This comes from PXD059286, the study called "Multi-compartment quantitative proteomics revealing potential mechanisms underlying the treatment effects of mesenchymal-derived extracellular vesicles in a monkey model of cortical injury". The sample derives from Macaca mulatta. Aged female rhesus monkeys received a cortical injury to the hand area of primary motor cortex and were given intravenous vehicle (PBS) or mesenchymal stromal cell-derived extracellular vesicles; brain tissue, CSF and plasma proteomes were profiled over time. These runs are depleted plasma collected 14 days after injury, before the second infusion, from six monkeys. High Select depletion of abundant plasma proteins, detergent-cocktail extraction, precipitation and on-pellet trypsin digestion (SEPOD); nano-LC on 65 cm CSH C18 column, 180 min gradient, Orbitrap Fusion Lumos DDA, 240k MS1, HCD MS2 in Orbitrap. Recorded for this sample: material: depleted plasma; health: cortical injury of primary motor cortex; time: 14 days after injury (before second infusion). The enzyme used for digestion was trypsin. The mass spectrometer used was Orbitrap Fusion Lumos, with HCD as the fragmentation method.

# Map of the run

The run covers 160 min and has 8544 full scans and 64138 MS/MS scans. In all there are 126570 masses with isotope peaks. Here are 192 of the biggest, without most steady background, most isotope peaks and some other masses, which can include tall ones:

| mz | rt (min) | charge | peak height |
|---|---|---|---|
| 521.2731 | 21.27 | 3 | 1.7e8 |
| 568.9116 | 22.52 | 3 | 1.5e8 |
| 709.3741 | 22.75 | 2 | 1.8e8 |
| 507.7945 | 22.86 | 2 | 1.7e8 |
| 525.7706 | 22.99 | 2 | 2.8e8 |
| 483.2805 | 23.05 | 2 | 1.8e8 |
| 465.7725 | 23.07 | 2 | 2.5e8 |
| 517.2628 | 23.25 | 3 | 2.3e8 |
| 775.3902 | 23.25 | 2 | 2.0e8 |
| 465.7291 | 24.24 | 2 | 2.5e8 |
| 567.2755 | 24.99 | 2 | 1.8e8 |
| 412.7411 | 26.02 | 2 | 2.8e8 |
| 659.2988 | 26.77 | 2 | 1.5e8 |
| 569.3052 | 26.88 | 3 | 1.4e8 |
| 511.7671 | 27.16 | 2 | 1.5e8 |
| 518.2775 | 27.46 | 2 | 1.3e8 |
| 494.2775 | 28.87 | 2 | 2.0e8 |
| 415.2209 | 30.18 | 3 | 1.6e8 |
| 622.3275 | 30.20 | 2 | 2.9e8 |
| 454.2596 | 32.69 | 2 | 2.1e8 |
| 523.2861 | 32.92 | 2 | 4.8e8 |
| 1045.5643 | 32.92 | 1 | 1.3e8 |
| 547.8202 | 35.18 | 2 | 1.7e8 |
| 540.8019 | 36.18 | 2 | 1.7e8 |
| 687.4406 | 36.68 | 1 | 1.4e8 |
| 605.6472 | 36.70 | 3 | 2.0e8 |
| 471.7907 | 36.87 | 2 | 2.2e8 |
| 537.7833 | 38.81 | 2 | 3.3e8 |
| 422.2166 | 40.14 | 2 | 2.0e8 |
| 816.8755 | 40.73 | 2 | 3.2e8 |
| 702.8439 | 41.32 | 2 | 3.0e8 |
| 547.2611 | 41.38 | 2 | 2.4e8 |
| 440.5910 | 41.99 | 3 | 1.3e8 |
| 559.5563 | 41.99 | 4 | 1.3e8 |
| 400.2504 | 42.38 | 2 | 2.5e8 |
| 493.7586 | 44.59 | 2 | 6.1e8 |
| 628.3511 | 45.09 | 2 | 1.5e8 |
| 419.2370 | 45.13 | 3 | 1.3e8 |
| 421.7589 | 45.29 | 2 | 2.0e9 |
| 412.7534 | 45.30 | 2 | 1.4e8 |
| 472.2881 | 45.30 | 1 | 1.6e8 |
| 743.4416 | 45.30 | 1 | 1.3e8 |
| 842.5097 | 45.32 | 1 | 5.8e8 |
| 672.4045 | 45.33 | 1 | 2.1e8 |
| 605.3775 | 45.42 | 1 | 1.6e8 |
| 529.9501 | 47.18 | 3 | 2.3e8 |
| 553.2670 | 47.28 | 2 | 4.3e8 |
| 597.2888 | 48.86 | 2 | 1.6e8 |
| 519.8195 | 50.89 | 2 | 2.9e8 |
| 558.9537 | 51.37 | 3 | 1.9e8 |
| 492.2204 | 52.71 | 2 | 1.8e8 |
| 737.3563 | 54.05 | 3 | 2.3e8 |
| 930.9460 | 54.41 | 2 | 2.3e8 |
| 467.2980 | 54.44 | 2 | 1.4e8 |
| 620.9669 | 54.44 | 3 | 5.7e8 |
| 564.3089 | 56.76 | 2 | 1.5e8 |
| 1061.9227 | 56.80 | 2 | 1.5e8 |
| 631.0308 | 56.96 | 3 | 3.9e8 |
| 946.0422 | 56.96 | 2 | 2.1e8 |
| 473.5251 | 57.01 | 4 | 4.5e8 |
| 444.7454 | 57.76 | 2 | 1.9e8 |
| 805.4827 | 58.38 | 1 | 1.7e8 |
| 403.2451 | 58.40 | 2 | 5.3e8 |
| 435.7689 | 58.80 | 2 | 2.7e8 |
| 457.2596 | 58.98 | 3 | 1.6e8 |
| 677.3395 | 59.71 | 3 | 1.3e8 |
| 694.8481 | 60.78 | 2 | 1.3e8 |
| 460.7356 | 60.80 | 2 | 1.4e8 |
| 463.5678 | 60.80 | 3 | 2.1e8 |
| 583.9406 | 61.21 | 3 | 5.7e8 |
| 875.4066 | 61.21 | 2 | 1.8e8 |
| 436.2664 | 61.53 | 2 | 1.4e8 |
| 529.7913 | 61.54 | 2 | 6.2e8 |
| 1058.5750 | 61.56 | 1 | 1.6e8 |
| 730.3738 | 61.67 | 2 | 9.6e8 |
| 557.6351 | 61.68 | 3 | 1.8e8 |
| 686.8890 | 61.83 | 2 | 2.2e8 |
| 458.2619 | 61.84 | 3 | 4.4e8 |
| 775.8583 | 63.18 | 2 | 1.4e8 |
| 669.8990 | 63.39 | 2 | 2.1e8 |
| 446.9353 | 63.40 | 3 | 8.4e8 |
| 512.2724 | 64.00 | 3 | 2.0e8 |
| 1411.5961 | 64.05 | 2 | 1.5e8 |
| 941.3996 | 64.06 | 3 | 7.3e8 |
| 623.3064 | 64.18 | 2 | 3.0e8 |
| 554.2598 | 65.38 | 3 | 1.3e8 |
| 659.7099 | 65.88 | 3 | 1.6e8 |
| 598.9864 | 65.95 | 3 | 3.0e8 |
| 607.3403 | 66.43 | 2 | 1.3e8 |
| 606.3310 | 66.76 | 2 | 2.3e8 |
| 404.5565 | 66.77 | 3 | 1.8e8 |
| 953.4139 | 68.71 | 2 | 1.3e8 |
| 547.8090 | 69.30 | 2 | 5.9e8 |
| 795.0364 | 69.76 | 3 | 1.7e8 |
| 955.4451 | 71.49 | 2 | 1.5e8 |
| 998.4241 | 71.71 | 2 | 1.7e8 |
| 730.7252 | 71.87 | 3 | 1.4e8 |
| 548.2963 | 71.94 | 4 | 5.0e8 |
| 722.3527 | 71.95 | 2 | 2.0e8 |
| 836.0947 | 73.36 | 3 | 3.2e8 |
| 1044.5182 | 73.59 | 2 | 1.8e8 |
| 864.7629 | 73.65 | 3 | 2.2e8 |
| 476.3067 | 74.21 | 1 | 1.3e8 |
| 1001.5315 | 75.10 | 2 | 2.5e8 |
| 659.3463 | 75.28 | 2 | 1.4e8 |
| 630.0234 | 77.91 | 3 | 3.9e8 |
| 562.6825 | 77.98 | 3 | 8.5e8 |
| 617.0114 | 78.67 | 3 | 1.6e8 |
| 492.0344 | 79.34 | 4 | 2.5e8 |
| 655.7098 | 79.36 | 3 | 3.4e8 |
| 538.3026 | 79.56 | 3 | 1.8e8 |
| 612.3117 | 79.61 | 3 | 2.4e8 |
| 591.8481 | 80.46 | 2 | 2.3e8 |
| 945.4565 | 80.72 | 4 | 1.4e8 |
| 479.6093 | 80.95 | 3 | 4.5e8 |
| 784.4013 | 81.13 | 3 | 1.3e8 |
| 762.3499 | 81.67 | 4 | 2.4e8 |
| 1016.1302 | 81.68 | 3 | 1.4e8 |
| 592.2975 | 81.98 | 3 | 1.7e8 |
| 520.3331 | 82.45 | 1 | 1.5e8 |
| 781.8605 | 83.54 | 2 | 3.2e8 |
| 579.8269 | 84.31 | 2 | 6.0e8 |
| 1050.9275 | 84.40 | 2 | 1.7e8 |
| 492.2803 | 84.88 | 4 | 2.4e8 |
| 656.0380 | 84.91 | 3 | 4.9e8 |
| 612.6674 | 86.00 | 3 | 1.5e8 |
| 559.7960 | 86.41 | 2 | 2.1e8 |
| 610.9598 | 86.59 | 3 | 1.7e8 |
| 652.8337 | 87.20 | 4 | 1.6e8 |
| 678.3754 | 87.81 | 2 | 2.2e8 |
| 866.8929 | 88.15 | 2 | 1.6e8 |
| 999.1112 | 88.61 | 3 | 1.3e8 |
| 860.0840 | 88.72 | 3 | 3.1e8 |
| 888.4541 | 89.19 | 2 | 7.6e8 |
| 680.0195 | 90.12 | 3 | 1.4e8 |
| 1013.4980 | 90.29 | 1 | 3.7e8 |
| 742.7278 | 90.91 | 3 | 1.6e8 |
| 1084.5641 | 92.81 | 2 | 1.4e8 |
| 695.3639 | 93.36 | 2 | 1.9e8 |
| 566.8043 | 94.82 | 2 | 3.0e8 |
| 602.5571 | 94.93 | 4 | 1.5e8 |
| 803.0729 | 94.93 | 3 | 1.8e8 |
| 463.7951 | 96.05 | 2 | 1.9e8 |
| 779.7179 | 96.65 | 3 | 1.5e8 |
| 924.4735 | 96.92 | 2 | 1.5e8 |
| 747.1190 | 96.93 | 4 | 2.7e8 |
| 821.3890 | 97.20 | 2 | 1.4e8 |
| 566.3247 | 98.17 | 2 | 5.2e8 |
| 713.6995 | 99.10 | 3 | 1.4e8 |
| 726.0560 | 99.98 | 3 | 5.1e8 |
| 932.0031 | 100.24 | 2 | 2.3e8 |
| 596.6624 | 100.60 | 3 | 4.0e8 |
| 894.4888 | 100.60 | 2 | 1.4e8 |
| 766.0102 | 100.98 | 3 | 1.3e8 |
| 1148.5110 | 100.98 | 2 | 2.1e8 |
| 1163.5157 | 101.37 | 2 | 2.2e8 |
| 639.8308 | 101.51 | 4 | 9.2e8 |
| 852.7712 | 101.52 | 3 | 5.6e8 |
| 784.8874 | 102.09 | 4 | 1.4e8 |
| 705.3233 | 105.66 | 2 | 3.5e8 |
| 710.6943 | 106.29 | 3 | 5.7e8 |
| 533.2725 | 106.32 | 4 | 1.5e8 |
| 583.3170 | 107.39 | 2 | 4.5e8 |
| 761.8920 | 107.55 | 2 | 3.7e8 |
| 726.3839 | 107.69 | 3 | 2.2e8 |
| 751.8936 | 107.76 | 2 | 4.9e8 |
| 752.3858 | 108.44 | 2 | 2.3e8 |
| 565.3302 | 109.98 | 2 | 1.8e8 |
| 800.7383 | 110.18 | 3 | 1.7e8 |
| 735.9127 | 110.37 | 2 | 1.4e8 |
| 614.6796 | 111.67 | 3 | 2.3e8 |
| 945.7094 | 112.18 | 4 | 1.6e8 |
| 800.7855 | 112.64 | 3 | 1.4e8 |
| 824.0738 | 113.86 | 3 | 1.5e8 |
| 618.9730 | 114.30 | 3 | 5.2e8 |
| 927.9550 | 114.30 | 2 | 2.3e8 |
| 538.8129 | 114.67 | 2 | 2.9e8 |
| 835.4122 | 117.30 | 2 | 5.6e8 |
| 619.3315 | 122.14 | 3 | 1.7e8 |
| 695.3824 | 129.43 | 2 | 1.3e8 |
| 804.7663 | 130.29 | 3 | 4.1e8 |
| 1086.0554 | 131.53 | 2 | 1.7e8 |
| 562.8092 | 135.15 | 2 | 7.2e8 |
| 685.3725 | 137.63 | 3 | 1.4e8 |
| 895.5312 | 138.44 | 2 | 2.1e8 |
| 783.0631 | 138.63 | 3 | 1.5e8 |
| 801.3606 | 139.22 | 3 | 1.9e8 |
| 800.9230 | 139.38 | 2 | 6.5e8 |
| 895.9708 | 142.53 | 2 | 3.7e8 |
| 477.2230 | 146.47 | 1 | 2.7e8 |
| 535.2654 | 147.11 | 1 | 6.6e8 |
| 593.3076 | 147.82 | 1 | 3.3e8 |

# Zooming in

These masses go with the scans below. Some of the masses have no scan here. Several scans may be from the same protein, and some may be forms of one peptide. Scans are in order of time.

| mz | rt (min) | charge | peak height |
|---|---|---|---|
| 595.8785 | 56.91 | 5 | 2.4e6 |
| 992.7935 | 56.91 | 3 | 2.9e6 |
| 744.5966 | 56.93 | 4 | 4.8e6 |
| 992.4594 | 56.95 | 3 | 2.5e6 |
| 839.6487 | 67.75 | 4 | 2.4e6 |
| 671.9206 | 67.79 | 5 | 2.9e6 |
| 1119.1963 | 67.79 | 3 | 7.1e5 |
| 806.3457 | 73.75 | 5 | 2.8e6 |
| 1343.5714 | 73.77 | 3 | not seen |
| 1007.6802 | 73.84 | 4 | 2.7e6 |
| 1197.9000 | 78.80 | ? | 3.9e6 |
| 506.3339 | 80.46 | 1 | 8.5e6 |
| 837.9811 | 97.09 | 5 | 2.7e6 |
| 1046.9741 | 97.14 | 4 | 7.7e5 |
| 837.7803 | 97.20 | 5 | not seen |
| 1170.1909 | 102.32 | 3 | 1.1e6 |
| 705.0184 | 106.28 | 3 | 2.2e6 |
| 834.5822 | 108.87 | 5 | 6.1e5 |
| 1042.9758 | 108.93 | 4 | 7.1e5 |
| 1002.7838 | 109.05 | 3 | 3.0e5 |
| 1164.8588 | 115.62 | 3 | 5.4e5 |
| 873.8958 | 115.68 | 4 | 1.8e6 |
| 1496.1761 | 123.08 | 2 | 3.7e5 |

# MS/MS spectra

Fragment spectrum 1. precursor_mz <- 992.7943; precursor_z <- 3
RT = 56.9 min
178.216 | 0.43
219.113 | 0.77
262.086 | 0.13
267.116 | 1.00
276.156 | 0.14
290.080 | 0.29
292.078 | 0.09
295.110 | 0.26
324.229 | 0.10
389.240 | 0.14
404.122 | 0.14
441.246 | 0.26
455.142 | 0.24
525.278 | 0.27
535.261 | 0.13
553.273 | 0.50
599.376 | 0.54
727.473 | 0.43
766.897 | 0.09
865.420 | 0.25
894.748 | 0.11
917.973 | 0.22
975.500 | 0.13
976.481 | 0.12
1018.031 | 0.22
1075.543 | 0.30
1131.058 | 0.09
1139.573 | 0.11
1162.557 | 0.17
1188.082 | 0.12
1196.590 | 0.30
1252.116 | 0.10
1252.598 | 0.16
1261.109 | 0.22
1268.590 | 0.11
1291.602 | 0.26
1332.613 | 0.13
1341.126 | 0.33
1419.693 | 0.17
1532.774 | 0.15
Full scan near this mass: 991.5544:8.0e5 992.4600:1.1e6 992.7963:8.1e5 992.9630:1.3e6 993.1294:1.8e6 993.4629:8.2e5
Identified fragments: {"276.156": "y2 +EK", "389.240": "y3 +L", "599.376": "y5 +PL", "727.473": "y6 +K", "1162.557": "y9 +C(+57.02)C(+57.02)D", "1291.602": "y10 +E", "1419.693": "y11 +K", "1532.774": "y12 +L", "766.897": "y12^2+", "917.973": "y15^2+ +SSK", "1018.031": "y17^2+ +SI", "1075.543": "y18^2+ +D", "1139.573": "y19^2+ +Q", "1196.590": "y20^2+ +N", "1261.109": "y21^2+ +E", "1341.126": "y22^2+ +C(+57.02)", "295.110": "b2 +YM", "455.142": "b3 +C(+57.02)", "1131.058": "y19-NH3^2+", "1188.082": "y20-NH3^2+", "1252.116": "y21-H2O^2+", "1252.598": "y21-NH3^2+", "1332.613": "y22-NH3^2+", "267.116": "a2", "262.086": "internal-C(+57.02)E-CO", "290.080": "internal-C(+57.02)E", "292.078": "internal-MC(+57.02)", "324.229": "internal-PLL", "404.122": "internal-C(+57.02)EN"}
Peptide candidates:
1. YMC(+57.02)ENQDSISSKLKEC(+57.02)C(+57.02)DKPLLEK picked at isotope +1: 99%

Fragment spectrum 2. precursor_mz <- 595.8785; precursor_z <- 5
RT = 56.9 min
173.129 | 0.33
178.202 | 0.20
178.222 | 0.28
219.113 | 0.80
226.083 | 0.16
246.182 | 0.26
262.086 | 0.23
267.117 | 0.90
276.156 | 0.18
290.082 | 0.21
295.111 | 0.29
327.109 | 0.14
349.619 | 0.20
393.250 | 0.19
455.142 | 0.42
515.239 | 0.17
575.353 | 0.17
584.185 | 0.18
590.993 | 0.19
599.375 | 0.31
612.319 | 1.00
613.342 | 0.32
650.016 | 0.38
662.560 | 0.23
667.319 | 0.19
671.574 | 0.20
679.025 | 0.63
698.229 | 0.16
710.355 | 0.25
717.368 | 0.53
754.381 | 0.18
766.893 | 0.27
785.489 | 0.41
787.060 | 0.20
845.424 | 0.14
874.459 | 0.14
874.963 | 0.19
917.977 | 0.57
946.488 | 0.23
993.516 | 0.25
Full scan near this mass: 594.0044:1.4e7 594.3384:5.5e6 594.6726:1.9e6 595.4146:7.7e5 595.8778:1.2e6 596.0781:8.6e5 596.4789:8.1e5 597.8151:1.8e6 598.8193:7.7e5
Identified fragments: {"276.156": "y2 +EK", "599.375": "y5 +PLL", "710.355": "y11^2+", "766.893": "y12^2+ +L", "874.459": "y14^2+ +SK", "917.977": "y15^2+ +S", "612.319": "y15^3+", "650.016": "y16^3+ +I", "679.025": "y17^3+ +S", "717.368": "y18^3+ +D", "295.111": "b2 +YM", "455.142": "b3 +C(+57.02)", "584.185": "b4 +E", "698.229": "b5 +N", "267.117": "a2", "262.086": "internal-C(+57.02)E-CO", "290.082": "internal-C(+57.02)E", "874.963": "y14^2+ 13C"}
Peptide candidates:
1. YMC(+57.02)ENQDSISSKLKEC(+57.02)C(+57.02)DKPLLEK: 99%

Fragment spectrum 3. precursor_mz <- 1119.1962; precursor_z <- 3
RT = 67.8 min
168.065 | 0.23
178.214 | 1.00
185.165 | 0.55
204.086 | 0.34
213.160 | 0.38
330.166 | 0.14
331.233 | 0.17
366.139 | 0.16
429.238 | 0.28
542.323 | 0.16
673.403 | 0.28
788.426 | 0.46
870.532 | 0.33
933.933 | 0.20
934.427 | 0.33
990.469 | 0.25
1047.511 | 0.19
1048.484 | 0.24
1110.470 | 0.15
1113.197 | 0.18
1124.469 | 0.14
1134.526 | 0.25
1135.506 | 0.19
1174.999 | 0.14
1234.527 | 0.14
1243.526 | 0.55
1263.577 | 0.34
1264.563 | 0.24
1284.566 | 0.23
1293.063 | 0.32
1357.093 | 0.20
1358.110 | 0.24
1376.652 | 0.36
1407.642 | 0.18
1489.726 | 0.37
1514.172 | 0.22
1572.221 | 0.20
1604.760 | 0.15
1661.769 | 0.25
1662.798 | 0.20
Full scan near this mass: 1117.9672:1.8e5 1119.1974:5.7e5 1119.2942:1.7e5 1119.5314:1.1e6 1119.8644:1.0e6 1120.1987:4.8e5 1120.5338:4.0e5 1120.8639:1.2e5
Identified fragments: {"331.233": "y3 +LAK", "673.403": "y6 +RAD", "788.426": "y7 +D", "1134.526": "y10 +C(+57.02)AD", "1263.577": "y11 +E", "1376.652": "y12 +L", "1489.726": "y13 +L", "1604.760": "y14 +D", "1661.769": "y15 +G", "1124.469": "y19^2+", "1174.999": "y20^2+ +T", "1243.526": "y21^2+ +H", "1293.063": "y22^2+ +V", "1357.093": "y23^2+ +K", "1407.642": "y24^2+ +T", "1572.221": "y27^2+ +TDL", "1048.484": "y27^3+", "213.160": "b2 +LV", "429.238": "b4 +TD", "542.323": "b5 +L", "870.532": "b8 +TKV", "933.933": "b16^2+", "990.469": "b17^2+ +L", "1284.566": "b22^2+", "1234.527": "y21-H2O^2+", "185.165": "a2", "1113.197": "p-H2O^3+", "330.166": "internal-TDL", "934.427": "b16^2+ 13C"}
Peptide candidates:
1. LVTDLTKVHTEC(+57.02)C(+57.02)HGDLLEC(+57.02)ADDRADLAK: 99%

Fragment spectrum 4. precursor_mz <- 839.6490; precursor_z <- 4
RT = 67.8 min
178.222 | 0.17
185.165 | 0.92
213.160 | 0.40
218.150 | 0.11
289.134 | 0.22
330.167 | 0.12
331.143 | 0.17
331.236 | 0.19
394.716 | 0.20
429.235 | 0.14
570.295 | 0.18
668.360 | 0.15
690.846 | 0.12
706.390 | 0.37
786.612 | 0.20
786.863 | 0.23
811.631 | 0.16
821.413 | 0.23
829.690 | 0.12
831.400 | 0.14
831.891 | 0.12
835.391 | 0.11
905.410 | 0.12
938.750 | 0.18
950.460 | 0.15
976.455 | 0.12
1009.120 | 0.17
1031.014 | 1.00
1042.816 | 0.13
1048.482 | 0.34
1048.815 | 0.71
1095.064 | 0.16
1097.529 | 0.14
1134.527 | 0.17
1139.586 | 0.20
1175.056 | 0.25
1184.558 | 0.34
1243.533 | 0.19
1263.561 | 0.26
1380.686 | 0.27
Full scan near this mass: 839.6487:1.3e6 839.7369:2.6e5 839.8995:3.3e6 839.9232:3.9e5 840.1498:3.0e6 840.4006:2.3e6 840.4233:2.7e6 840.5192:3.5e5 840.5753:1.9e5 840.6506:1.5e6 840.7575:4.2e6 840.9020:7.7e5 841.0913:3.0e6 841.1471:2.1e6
Same neutral mass as scan 3, at another charge and at about the same time. The peaks in common include scan 3's b2, b4, y3, y10, y11, y21^2+ and y27^3+.
Identified fragments: {"218.150": "y2 +AK", "331.236": "y3 +L", "394.716": "y7^2+", "1134.527": "y10 +C(+57.02)AD", "1263.561": "y11 +E", "831.400": "y15^2+", "1243.533": "y21^2+", "938.750": "y24^3+ +TKV", "976.455": "y25^3+ +L", "1048.482": "y27^3+ +TD", "786.612": "y27^4+", "213.160": "b2 +LV", "429.235": "b4 +TD", "1009.120": "b26^3+", "1380.686": "b12-NH3", "690.846": "b12-NH3^2+", "185.165": "a2", "835.391": "p-NH3^4+", "330.167": "internal-TDL", "786.863": "y27^4+ 13C", "1048.815": "y27^3+ 13C"}
Peptide candidates:
1. LVTDLTKVHTEC(+57.02)C(+57.02)HGDLLEC(+57.02)ADDRADLAK: 90%

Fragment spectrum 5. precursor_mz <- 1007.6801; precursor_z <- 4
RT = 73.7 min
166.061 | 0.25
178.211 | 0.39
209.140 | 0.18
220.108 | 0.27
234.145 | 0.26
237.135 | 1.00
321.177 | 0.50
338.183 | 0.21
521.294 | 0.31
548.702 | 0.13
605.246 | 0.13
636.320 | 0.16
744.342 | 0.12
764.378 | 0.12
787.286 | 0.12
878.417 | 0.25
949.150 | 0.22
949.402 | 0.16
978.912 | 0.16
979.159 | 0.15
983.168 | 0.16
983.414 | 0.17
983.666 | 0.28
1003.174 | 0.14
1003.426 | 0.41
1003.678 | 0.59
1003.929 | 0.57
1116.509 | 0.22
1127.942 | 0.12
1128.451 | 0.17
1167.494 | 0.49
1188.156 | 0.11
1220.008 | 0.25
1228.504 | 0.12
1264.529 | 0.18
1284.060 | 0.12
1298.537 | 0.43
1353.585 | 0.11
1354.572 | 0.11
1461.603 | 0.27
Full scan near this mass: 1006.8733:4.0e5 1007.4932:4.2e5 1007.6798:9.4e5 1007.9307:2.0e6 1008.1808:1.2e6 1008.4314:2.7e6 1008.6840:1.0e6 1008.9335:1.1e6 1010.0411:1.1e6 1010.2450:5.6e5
Identified fragments: {"234.145": "y2 +SK", "321.177": "y3 +S", "521.294": "y5 +SI", "636.320": "y6 +D", "764.378": "y7 +Q", "878.417": "y8 +N", "1167.494": "y10 +C(+57.02)E", "1298.537": "y11 +M", "1461.603": "y12 +Y", "744.342": "y19^3+", "1353.585": "y23^2+", "1264.529": "y32^3+", "237.135": "b2 +VH", "338.183": "b3 +T", "787.286": "b6 +EC(+57.02)C(+57.02)", "548.702": "b9^2+ +HGD", "605.246": "b10^2+ +L", "1127.942": "b19^2+", "1220.008": "b21^2+ +LA", "1284.060": "b22^2+ +K", "209.140": "a2", "1003.174": "p-H2O^4+", "1003.426": "p-NH3^4+", "1003.678": "p-NH3^4+ 13C", "1003.929": "p-NH3^4+ 13C2", "1128.451": "b19^2+ 13C"}
Peptide candidates:
1. VHTEC(+57.02)C(+57.02)HGDLLEC(+57.02)ADDRADLAKYMC(+57.02)ENQDSISSK: 99%

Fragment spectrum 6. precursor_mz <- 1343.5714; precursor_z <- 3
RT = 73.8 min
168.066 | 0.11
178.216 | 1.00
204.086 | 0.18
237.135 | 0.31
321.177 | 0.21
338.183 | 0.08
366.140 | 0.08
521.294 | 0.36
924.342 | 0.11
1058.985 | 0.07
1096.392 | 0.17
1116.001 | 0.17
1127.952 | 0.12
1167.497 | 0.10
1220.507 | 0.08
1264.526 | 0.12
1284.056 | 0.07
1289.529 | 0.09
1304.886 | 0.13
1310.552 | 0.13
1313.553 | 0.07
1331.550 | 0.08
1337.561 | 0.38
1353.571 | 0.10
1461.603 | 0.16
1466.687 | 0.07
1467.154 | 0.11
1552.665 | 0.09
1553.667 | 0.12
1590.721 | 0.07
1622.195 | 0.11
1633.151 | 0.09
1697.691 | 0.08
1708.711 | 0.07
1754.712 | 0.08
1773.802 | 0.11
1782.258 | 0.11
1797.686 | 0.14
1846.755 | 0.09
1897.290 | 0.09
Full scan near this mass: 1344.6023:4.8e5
Identified fragments: {"321.177": "y3 +SSK", "521.294": "y5 +SI", "1167.497": "y10", "1461.603": "y12 +YM", "1773.802": "y15 +LAK", "1116.001": "y19^2+", "1353.571": "y23^2+", "1552.665": "y27^2+", "1264.526": "y32^3+", "237.135": "b2 +VH", "338.183": "b3 +T", "924.342": "b7", "1096.392": "b9 +GD", "1797.686": "b15", "1127.952": "b19^2+", "1284.056": "b22^2+ +LAK", "1337.561": "p-NH3^3+"}
Peptide candidates:
1. VHTEC(+57.02)C(+57.02)HGDLLEC(+57.02)ADDRADLAKYMC(+57.02)ENQDSISSK picked at isotope +1: 90%

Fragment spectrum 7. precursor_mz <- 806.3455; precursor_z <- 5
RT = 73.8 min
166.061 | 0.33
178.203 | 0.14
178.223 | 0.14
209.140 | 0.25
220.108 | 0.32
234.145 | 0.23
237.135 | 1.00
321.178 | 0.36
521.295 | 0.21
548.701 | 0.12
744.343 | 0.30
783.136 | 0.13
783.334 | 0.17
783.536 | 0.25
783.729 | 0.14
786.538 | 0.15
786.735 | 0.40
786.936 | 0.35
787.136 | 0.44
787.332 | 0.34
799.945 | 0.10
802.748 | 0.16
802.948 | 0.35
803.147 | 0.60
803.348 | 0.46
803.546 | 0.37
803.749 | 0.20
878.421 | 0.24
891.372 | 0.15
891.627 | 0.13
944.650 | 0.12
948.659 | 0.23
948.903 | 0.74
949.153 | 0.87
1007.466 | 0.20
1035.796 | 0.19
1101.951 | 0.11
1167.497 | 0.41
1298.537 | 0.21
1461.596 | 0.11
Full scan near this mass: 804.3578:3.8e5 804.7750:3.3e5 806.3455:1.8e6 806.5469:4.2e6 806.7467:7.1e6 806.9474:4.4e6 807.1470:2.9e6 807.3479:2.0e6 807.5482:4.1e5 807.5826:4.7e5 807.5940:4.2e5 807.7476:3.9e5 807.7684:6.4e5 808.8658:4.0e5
The same neutral mass as scan 5, in a different charge state and at about the same time. Shared peaks include that scan's y2, y3, y5, y8, y10, y11, y12 and y19^3+.
Identified fragments: {"234.145": "y2 +SK", "321.178": "y3 +S", "521.295": "y5 +SI", "878.421": "y8 +NQD", "1007.466": "y9 +E", "1167.497": "y10 +C(+57.02)", "1298.537": "y11 +M", "1461.596": "y12 +Y", "744.343": "y19^3+", "786.538": "y33^5+", "237.135": "b2 +VH", "548.701": "b9^2+", "209.140": "a2", "802.748": "p-H2O^5+", "802.948": "p-NH3^5+", "786.735": "y33^5+ 13C", "786.936": "y33^5+ 13C2", "787.136": "y33^5+ 13C3", "803.147": "p-NH3^5+ 13C", "803.348": "p-NH3^5+ 13C2", "803.546": "p-NH3^5+ 13C3"}
Peptide candidates:
1. VHTEC(+57.02)C(+57.02)HGDLLEC(+57.02)ADDRADLAKYMC(+57.02)ENQDSISSK: 90%

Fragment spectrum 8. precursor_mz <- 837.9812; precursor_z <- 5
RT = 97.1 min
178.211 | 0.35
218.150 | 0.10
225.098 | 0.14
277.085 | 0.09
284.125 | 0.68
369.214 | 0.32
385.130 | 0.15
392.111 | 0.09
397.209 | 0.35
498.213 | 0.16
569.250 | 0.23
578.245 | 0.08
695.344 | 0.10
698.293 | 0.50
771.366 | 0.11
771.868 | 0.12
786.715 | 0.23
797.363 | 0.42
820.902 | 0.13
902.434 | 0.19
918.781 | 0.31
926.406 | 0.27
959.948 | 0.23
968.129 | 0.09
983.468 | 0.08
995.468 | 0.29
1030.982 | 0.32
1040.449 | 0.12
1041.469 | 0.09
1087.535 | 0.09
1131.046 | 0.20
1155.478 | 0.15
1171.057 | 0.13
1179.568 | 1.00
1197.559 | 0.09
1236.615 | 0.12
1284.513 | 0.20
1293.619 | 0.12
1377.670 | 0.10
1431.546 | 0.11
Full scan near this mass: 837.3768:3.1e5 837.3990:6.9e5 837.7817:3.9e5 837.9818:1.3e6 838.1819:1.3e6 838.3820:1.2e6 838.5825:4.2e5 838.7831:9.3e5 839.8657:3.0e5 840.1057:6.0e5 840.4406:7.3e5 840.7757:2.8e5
Identified fragments: {"218.150": "y2 +AK", "983.468": "y8", "1197.559": "y10 +DV", "771.366": "y13^2+ +ESK", "820.902": "y14^2+ +V", "902.434": "y15^2+ +Y", "959.948": "y16^2+ +D", "995.468": "y17^2+ +A", "1030.982": "y18^2+ +A", "1087.535": "y19^2+ +L", "1131.046": "y20^2+ +S", "1179.568": "y21^2+ +P", "786.715": "y21^3+", "1293.619": "y23^2+ +DL", "1377.670": "y25^2+ +PA", "918.781": "y25^3+", "225.098": "b2 +SH", "385.130": "b3 +C(+57.02)", "498.213": "b4 +L", "569.250": "b5 +A", "698.293": "b6 +E", "797.363": "b7 +V", "926.406": "b8 +E", "1040.449": "b9 +N", "1155.478": "b10 +D", "578.245": "b10^2+", "1284.513": "b11 +E", "1431.546": "b12 +M(+15.99)", "1171.057": "y21-NH3^2+", "277.085": "internal-EM(+15.99)", "284.125": "internal-PAD", "369.214": "internal-PSLA", "392.111": "internal-DEM(+15.99)", "397.209": "internal-PADL", "771.868": "y13^2+ 13C"}
Peptide candidates:
1. SHC(+57.02)LAEVENDEM(+15.99)PADLPSLAADYVESKDVC(+57.02)KNYAEAK picked at isotope +1: 99%

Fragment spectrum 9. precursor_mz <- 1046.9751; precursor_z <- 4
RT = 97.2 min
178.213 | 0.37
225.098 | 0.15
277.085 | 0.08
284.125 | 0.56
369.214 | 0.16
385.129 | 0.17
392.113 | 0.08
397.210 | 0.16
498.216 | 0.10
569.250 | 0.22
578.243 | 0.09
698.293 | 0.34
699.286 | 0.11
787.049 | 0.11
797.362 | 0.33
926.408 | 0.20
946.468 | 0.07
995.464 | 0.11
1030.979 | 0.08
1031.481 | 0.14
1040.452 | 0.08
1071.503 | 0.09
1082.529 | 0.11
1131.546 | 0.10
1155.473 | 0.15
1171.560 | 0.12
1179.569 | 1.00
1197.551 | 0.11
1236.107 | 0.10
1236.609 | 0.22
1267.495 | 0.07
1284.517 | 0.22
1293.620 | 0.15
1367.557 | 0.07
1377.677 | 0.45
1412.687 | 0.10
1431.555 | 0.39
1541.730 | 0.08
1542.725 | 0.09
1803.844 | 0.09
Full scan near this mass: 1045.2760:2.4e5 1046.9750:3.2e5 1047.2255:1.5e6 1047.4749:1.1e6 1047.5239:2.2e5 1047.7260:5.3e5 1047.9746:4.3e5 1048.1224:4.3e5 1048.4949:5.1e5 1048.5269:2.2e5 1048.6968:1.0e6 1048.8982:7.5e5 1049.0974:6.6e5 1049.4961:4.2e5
Identified fragments: {"1082.529": "y9", "1197.551": "y10 +D", "1412.687": "y12 +SK", "1541.730": "y13 +E", "1803.844": "y15 +YV", "995.464": "y17^2+ +AD", "1030.979": "y18^2+ +A", "1179.569": "y21^2+ +PSL", "1236.107": "y22^2+ +L", "1293.620": "y23^2+ +D", "1377.677": "y25^2+ +PA", "225.098": "b2 +SH", "385.129": "b3 +C(+57.02)", "498.216": "b4 +L", "569.250": "b5 +A", "698.293": "b6 +E", "797.362": "b7 +V", "926.408": "b8 +E", "1040.452": "b9 +N", "1155.473": "b10 +D", "578.243": "b10^2+", "1284.517": "b11 +E", "1431.555": "b12 +M(+15.99)", "1267.495": "b11-NH3", "1367.557": "b12-CH4SO", "277.085": "internal-EM(+15.99)", "284.125": "internal-PAD", "369.214": "internal-PSLA", "392.113": "internal-DEM(+15.99)", "397.210": "internal-PADL", "1031.481": "y18^2+ 13C", "1236.609": "y22^2+ 13C", "1542.725": "y13 13C"}
Peptide candidates:
1. SHC(+57.02)LAEVENDEM(+15.99)PADLPSLAADYVESKDVC(+57.02)KNYAEAK: 99%

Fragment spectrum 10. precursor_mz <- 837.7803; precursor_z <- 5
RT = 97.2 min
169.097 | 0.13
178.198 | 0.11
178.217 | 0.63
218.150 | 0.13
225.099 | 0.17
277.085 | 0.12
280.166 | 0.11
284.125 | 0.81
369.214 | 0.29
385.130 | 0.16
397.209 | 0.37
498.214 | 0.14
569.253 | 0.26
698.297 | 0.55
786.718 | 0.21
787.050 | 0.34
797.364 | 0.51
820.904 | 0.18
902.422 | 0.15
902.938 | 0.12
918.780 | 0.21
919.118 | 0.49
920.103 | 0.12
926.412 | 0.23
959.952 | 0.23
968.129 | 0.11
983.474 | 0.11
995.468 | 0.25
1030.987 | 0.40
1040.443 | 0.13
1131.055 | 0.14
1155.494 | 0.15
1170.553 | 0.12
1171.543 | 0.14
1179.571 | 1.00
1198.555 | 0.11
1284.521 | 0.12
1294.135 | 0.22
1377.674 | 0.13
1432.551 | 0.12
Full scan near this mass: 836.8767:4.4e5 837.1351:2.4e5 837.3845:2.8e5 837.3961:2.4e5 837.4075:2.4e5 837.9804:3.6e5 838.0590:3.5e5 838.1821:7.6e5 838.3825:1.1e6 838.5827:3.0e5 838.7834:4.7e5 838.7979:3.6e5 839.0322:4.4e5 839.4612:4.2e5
The same neutral mass as scan 9, at another charge and at about the same time. Shared peaks include scan 9's b7, b8, b9, b11, y17^2+, y18^2+, y21^2+ and y25^2+.
Identified fragments: {"218.150": "y2 +AK", "983.474": "y8", "820.904": "y14^2+", "959.952": "y16^2+ +DY", "995.468": "y17^2+ +A", "1030.987": "y18^2+ +A", "1131.055": "y20^2+ +SL", "1179.571": "y21^2+ +P", "786.718": "y21^3+", "1377.674": "y25^2+", "918.780": "y25^3+", "225.099": "b2 +SH", "385.130": "b3 +C(+57.02)", "498.214": "b4 +L", "569.253": "b5 +A", "698.297": "b6 +E", "797.364": "b7 +V", "926.412": "b8 +E", "1040.443": "b9 +N", "1284.521": "b11 +DE", "169.097": "internal-PA", "277.085": "internal-EM(+15.99)", "284.125": "internal-PAD", "369.214": "internal-PSLA", "397.209": "internal-PADL", "787.050": "y21^3+ 13C", "919.118": "y25^3+ 13C"}
Peptide candidates:
1. SHC(+57.02)LAEVENDEM(+15.99)PADLPSLAADYVESKDVC(+57.02)KNYAEAK: 99%

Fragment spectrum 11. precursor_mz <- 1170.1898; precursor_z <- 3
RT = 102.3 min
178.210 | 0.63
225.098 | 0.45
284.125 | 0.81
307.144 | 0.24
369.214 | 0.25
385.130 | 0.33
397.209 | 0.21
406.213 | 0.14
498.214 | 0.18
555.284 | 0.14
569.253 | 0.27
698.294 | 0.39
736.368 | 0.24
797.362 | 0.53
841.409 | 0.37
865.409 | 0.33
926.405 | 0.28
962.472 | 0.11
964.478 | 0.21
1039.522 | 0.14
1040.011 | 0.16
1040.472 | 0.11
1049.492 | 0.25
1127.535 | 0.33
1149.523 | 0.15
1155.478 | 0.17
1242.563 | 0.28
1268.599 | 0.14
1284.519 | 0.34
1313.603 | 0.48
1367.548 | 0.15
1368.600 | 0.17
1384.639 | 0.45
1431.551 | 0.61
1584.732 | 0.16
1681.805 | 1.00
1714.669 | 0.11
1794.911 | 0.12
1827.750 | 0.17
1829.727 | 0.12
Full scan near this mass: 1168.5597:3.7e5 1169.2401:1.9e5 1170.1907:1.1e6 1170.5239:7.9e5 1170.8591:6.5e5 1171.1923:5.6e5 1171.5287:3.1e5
Compared with scan 10, the neutral mass is about 676.32 Da lighter. The peaks in common include scan 10's b2, b3, b4, b5, b6, b7, b8 and b11. Moved by the same mass, divided by the ion's charge: scan 10's y21^2+ to 841.409 (y15^2+ here).
Identified fragments: {"307.144": "y2 +C(+57.02)K", "406.213": "y3 +V", "736.368": "y6 +SKD", "865.409": "y7 +E", "964.478": "y8 +V", "1127.535": "y9 +Y", "1242.563": "y10 +D", "1313.603": "y11 +A", "1384.639": "y12 +A", "1681.805": "y15 +PSL", "841.409": "y15^2+", "1794.911": "y16 +L", "225.098": "b2 +SH", "385.130": "b3 +C(+57.02)", "498.214": "b4 +L", "569.253": "b5 +A", "698.294": "b6 +E", "797.362": "b7 +V", "926.405": "b8 +E", "1155.478": "b10 +ND", "1284.519": "b11 +E", "1431.551": "b12 +M(+15.99)", "1714.669": "b15 +PAD", "1827.750": "b16 +L", "1367.548": "b12-CH4SO", "284.125": "internal-PAD", "369.214": "internal-PSLA", "397.209": "internal-PADL"}
Peptide candidates:
1. SHC(+57.02)LAEVENDEM(+15.99)PADLPSLAADYVESKDVC(+57.02)K: 99%

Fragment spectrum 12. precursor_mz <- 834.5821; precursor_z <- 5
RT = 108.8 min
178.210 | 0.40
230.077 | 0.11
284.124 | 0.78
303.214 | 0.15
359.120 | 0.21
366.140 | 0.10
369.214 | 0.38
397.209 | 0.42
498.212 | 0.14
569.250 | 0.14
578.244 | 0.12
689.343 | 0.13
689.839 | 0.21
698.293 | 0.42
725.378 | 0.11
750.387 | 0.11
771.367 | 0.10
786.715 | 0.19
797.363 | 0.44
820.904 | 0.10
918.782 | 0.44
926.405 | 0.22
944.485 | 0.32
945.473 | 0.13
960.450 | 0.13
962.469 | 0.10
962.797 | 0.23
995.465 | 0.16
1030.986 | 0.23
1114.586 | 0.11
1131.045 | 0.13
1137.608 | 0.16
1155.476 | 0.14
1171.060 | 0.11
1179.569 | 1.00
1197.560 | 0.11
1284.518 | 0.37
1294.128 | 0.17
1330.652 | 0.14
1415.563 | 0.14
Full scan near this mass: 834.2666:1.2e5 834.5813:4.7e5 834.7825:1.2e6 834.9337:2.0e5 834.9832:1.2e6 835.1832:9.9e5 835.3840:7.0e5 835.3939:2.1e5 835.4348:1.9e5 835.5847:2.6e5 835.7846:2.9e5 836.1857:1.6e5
Against scan 10, this peptide measures about 15.99 Da lighter. The peaks in common include that scan's b11, y14^2+, y17^2+, y18^2+, y20^2+, y21^2+, y21^3+ and y25^3+.
Identified fragments: {"1197.560": "y10", "771.367": "y13^2+ +ESK", "820.904": "y14^2+ +V", "995.465": "y17^2+ +ADY", "1030.986": "y18^2+ +A", "1131.045": "y20^2+ +SL", "1179.569": "y21^2+ +P", "786.715": "y21^3+", "918.782": "y25^3+", "962.469": "y26^3+ +M", "498.212": "b4", "569.250": "b5 +A", "698.293": "b6 +E", "797.363": "b7 +V", "926.405": "b8 +E", "1155.476": "b10 +ND", "578.244": "b10^2+", "1284.518": "b11 +E", "1415.563": "b12 +M", "1171.060": "y21-NH3^2+", "230.077": "internal-ND", "284.124": "internal-PAD", "359.120": "internal-END", "369.214": "internal-PSLA", "397.209": "internal-PADL", "962.797": "y26^3+ 13C"}
Peptide candidates:
1. SHC(+57.02)LAEVENDEMPADLPSLAADYVESKDVC(+57.02)KNYAEAK: 90%

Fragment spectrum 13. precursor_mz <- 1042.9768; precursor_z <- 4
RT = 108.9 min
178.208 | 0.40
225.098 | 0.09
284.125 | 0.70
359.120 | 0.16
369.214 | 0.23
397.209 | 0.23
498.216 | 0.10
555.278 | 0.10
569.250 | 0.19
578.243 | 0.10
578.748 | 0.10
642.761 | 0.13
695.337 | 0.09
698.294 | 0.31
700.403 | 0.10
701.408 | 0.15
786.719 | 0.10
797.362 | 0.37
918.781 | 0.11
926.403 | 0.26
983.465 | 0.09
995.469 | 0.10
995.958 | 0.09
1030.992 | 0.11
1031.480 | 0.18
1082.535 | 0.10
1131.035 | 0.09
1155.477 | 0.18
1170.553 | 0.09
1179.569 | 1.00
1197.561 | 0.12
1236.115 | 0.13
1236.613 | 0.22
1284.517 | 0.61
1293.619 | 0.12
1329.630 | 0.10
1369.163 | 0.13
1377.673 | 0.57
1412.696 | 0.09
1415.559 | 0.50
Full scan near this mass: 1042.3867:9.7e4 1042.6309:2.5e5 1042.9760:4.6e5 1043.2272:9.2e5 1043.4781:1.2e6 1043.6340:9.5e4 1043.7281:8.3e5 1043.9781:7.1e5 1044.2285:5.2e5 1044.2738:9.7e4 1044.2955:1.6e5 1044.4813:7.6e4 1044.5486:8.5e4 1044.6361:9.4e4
Same neutral mass as scan 12, at another charge and at about the same time. The peaks in common include that scan's b12, y10, y17^2+, y18^2+, y20^2+, y21^2+, y21^3+ and y25^3+.
Identified fragments: {"695.337": "y6", "983.465": "y8 +C(+57.02)K", "1082.535": "y9 +V", "1197.561": "y10 +D", "1412.696": "y12 +SK", "995.469": "y17^2+", "1030.992": "y18^2+ +A", "1131.035": "y20^2+ +SL", "1179.569": "y21^2+ +P", "786.719": "y21^3+", "1236.115": "y22^2+ +L", "1293.619": "y23^2+ +D", "1377.673": "y25^2+ +PA", "918.781": "y25^3+", "225.098": "b2 +SH", "498.216": "b4 +C(+57.02)L", "569.250": "b5 +A", "698.294": "b6 +E", "797.362": "b7 +V", "926.403": "b8 +E", "1155.477": "b10 +ND", "578.243": "b10^2+", "1284.517": "b11 +E", "642.761": "b11^2+", "1415.559": "b12 +M", "1170.553": "y21-H2O^2+", "1369.163": "y25-NH3^2+", "284.125": "internal-PAD", "359.120": "internal-END", "369.214": "internal-PSLA", "397.209": "internal-PADL", "555.278": "internal-PSLAAD", "578.748": "b10^2+ 13C", "1236.613": "y22^2+ 13C"}
Peptide candidates:
1. SHC(+57.02)LAEVENDEMPADLPSLAADYVESKDVC(+57.02)KNYAEAK: 99%

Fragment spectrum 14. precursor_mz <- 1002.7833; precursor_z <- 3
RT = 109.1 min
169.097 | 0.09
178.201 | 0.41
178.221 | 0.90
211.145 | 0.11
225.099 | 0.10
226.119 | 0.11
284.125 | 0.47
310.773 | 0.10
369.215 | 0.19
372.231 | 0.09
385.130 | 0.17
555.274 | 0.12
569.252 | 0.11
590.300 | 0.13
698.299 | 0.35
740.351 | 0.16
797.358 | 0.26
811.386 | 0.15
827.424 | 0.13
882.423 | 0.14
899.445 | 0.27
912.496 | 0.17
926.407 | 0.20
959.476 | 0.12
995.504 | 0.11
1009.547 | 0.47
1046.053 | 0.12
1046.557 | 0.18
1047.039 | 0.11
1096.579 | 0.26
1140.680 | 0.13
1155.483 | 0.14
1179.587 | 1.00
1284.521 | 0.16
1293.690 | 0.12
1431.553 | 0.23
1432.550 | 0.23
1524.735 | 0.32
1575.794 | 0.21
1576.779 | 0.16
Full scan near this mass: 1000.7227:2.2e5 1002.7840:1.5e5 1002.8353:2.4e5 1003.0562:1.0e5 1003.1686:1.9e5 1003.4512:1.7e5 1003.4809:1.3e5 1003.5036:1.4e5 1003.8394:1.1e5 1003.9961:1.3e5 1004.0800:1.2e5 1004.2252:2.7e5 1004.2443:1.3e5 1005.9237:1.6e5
Against scan 11, the neutral mass is about 502.22 Da lighter. Shared peaks include scan 11's b3, b5, b6, b7, b8, b10, b11 and b12. Moved by the same mass, divided by the ion's charge: that scan's y10 to 740.351 (y6 here), y11 to 811.386 (y7 here), y12 to 882.423 (y8 here), y15 to 1179.587 (y11 here), y15^2+ to 590.300 (y11^2+ here).
Identified fragments: {"740.351": "y6", "811.386": "y7 +A", "882.423": "y8 +A", "995.504": "y9 +L", "1179.587": "y11 +PS", "590.300": "y11^2+", "1575.794": "y15", "225.099": "b2 +SH", "385.130": "b3 +C(+57.02)", "569.252": "b5 +LA", "698.299": "b6 +E", "797.358": "b7 +V", "926.407": "b8 +E", "1155.483": "b10 +ND", "1284.521": "b11 +E", "1431.553": "b12 +M(+15.99)", "169.097": "internal-PA", "211.145": "internal-LP", "284.125": "internal-PAD", "369.215": "internal-PSLA", "1432.550": "b12 13C"}
Peptide candidates:
1. SHC(+57.02)LAEVENDEM(+15.99)PADLPSLAADYVESK: 99%

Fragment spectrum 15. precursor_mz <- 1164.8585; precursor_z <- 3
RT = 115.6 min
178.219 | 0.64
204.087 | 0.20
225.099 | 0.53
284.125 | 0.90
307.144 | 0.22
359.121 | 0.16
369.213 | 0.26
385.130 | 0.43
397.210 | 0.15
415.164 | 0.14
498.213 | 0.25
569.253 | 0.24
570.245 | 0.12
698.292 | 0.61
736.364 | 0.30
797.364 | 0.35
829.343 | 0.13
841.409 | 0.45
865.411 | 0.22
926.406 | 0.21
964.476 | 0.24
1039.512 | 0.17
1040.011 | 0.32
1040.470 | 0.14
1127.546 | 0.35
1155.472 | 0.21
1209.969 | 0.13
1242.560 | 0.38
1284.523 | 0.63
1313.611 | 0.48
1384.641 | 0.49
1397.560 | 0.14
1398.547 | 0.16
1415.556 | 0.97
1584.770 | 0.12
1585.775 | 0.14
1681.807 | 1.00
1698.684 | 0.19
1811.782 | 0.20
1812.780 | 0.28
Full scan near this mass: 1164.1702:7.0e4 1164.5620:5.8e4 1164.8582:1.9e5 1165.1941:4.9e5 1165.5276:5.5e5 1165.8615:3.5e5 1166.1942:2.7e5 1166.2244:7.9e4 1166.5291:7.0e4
Relative to scan 11, the neutral mass is about 15.99 Da lighter. Shared peaks include that scan's y7, y8, y9, y10, y11, y12, y15 and y15^2+. Shifted by that mass: that scan's b12 to 1415.556, b15 to 1698.684, b16 to 1811.782.
Identified fragments: {"307.144": "y2 +C(+57.02)K", "736.364": "y6", "865.411": "y7 +E", "964.476": "y8 +V", "1127.546": "y9 +Y", "1242.560": "y10 +D", "1313.611": "y11 +A", "1384.641": "y12 +A", "1584.770": "y14 +SL", "1681.807": "y15 +P", "841.409": "y15^2+", "1039.512": "y19^2+", "225.099": "b2 +SH", "385.130": "b3 +C(+57.02)", "498.213": "b4 +L", "569.253": "b5 +A", "698.292": "b6 +E", "797.364": "b7 +V", "926.406": "b8 +E", "1155.472": "b10 +ND", "1284.523": "b11 +E", "1415.556": "b12 +M", "1698.684": "b15 +PAD", "1811.782": "b16 +L", "1397.560": "b12-H2O", "1398.547": "b12-NH3", "284.125": "internal-PAD", "359.121": "internal-END", "369.213": "internal-PSLA", "397.210": "internal-PADL", "415.164": "internal-MPAD", "1040.011": "y19^2+ 13C", "1585.775": "y14 13C", "1812.780": "b16 13C"}
Peptide candidates:
1. SHC(+57.02)LAEVENDEMPADLPSLAADYVESKDVC(+57.02)K: 99%

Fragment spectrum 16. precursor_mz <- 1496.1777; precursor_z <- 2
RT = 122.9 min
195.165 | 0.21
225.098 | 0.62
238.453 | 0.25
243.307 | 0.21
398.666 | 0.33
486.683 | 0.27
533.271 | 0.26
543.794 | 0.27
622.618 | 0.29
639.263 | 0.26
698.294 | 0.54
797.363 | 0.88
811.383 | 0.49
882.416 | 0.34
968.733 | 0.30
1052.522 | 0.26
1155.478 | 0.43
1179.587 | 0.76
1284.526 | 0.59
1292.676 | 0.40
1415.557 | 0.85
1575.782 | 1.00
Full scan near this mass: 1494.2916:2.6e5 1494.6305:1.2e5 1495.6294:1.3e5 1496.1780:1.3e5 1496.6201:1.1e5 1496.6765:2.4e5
Identified fragments: {"811.383": "y7", "882.416": "y8 +A", "1179.587": "y11 +PSL", "1292.676": "y12 +L", "1575.782": "y15 +PAD", "225.098": "b2 +SH", "698.294": "b6", "797.363": "b7 +V", "1155.478": "b10 +END", "1284.526": "b11 +E", "1415.557": "b12 +M"}
Peptide candidates:
1. SHC(+57.02)LAEVENDEMPADLPSLAADYVESK picked at isotope +1: 90%

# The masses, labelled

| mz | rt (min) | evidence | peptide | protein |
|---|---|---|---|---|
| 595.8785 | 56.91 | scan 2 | YMC(+57.02)ENQDSISSKLKEC(+57.02)C(+57.02)DKPLLEK | ALB |
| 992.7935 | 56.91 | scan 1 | YMC(+57.02)ENQDSISSKLKEC(+57.02)C(+57.02)DKPLLEK picked at isotope +1 | ALB |
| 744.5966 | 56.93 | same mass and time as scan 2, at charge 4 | YMC(+57.02)ENQDSISSKLKEC(+57.02)C(+57.02)DKPLLEK | ALB |
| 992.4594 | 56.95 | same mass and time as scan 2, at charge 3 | YMC(+57.02)ENQDSISSKLKEC(+57.02)C(+57.02)DKPLLEK | ALB |
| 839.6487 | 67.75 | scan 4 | LVTDLTKVHTEC(+57.02)C(+57.02)HGDLLEC(+57.02)ADDRADLAK | ALB |
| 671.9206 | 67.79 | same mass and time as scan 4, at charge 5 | LVTDLTKVHTEC(+57.02)C(+57.02)HGDLLEC(+57.02)ADDRADLAK | ALB |
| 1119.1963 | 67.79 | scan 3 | LVTDLTKVHTEC(+57.02)C(+57.02)HGDLLEC(+57.02)ADDRADLAK | ALB |
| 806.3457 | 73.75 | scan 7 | VHTEC(+57.02)C(+57.02)HGDLLEC(+57.02)ADDRADLAKYMC(+57.02)ENQDSISSK | ALB |
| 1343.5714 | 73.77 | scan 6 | VHTEC(+57.02)C(+57.02)HGDLLEC(+57.02)ADDRADLAKYMC(+57.02)ENQDSISSK picked at isotope +1 | ALB |
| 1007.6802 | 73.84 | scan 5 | VHTEC(+57.02)C(+57.02)HGDLLEC(+57.02)ADDRADLAKYMC(+57.02)ENQDSISSK | ALB |
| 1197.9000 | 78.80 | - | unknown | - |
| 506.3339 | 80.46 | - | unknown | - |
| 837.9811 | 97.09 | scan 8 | SHC(+57.02)LAEVENDEM(+15.99)PADLPSLAADYVESKDVC(+57.02)KNYAEAK picked at isotope +1 | ALB |
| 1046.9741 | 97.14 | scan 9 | SHC(+57.02)LAEVENDEM(+15.99)PADLPSLAADYVESKDVC(+57.02)KNYAEAK | ALB |
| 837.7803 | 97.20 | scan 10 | SHC(+57.02)LAEVENDEM(+15.99)PADLPSLAADYVESKDVC(+57.02)KNYAEAK | ALB |
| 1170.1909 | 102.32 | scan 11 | SHC(+57.02)LAEVENDEM(+15.99)PADLPSLAADYVESKDVC(+57.02)K | ALB |
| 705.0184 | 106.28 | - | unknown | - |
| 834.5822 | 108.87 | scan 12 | SHC(+57.02)LAEVENDEMPADLPSLAADYVESKDVC(+57.02)KNYAEAK | ALB |
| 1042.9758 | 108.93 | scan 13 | SHC(+57.02)LAEVENDEMPADLPSLAADYVESKDVC(+57.02)KNYAEAK | ALB |
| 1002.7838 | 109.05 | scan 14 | SHC(+57.02)LAEVENDEM(+15.99)PADLPSLAADYVESK | ALB |
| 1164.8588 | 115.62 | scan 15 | SHC(+57.02)LAEVENDEMPADLPSLAADYVESKDVC(+57.02)K | ALB |
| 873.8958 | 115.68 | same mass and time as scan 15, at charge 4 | SHC(+57.02)LAEVENDEMPADLPSLAADYVESKDVC(+57.02)K | ALB |
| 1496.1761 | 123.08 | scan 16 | SHC(+57.02)LAEVENDEMPADLPSLAADYVESK picked at isotope +1 | ALB |

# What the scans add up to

- Scans 1, 2, 3, 4, 5, 6, 7, 8, 9, 10, 11, 12, 13, 14, 15 and 16: 6 peptides of Albumin (ALB, Q28522). These scans cover residues 250-339 of its 600 residues.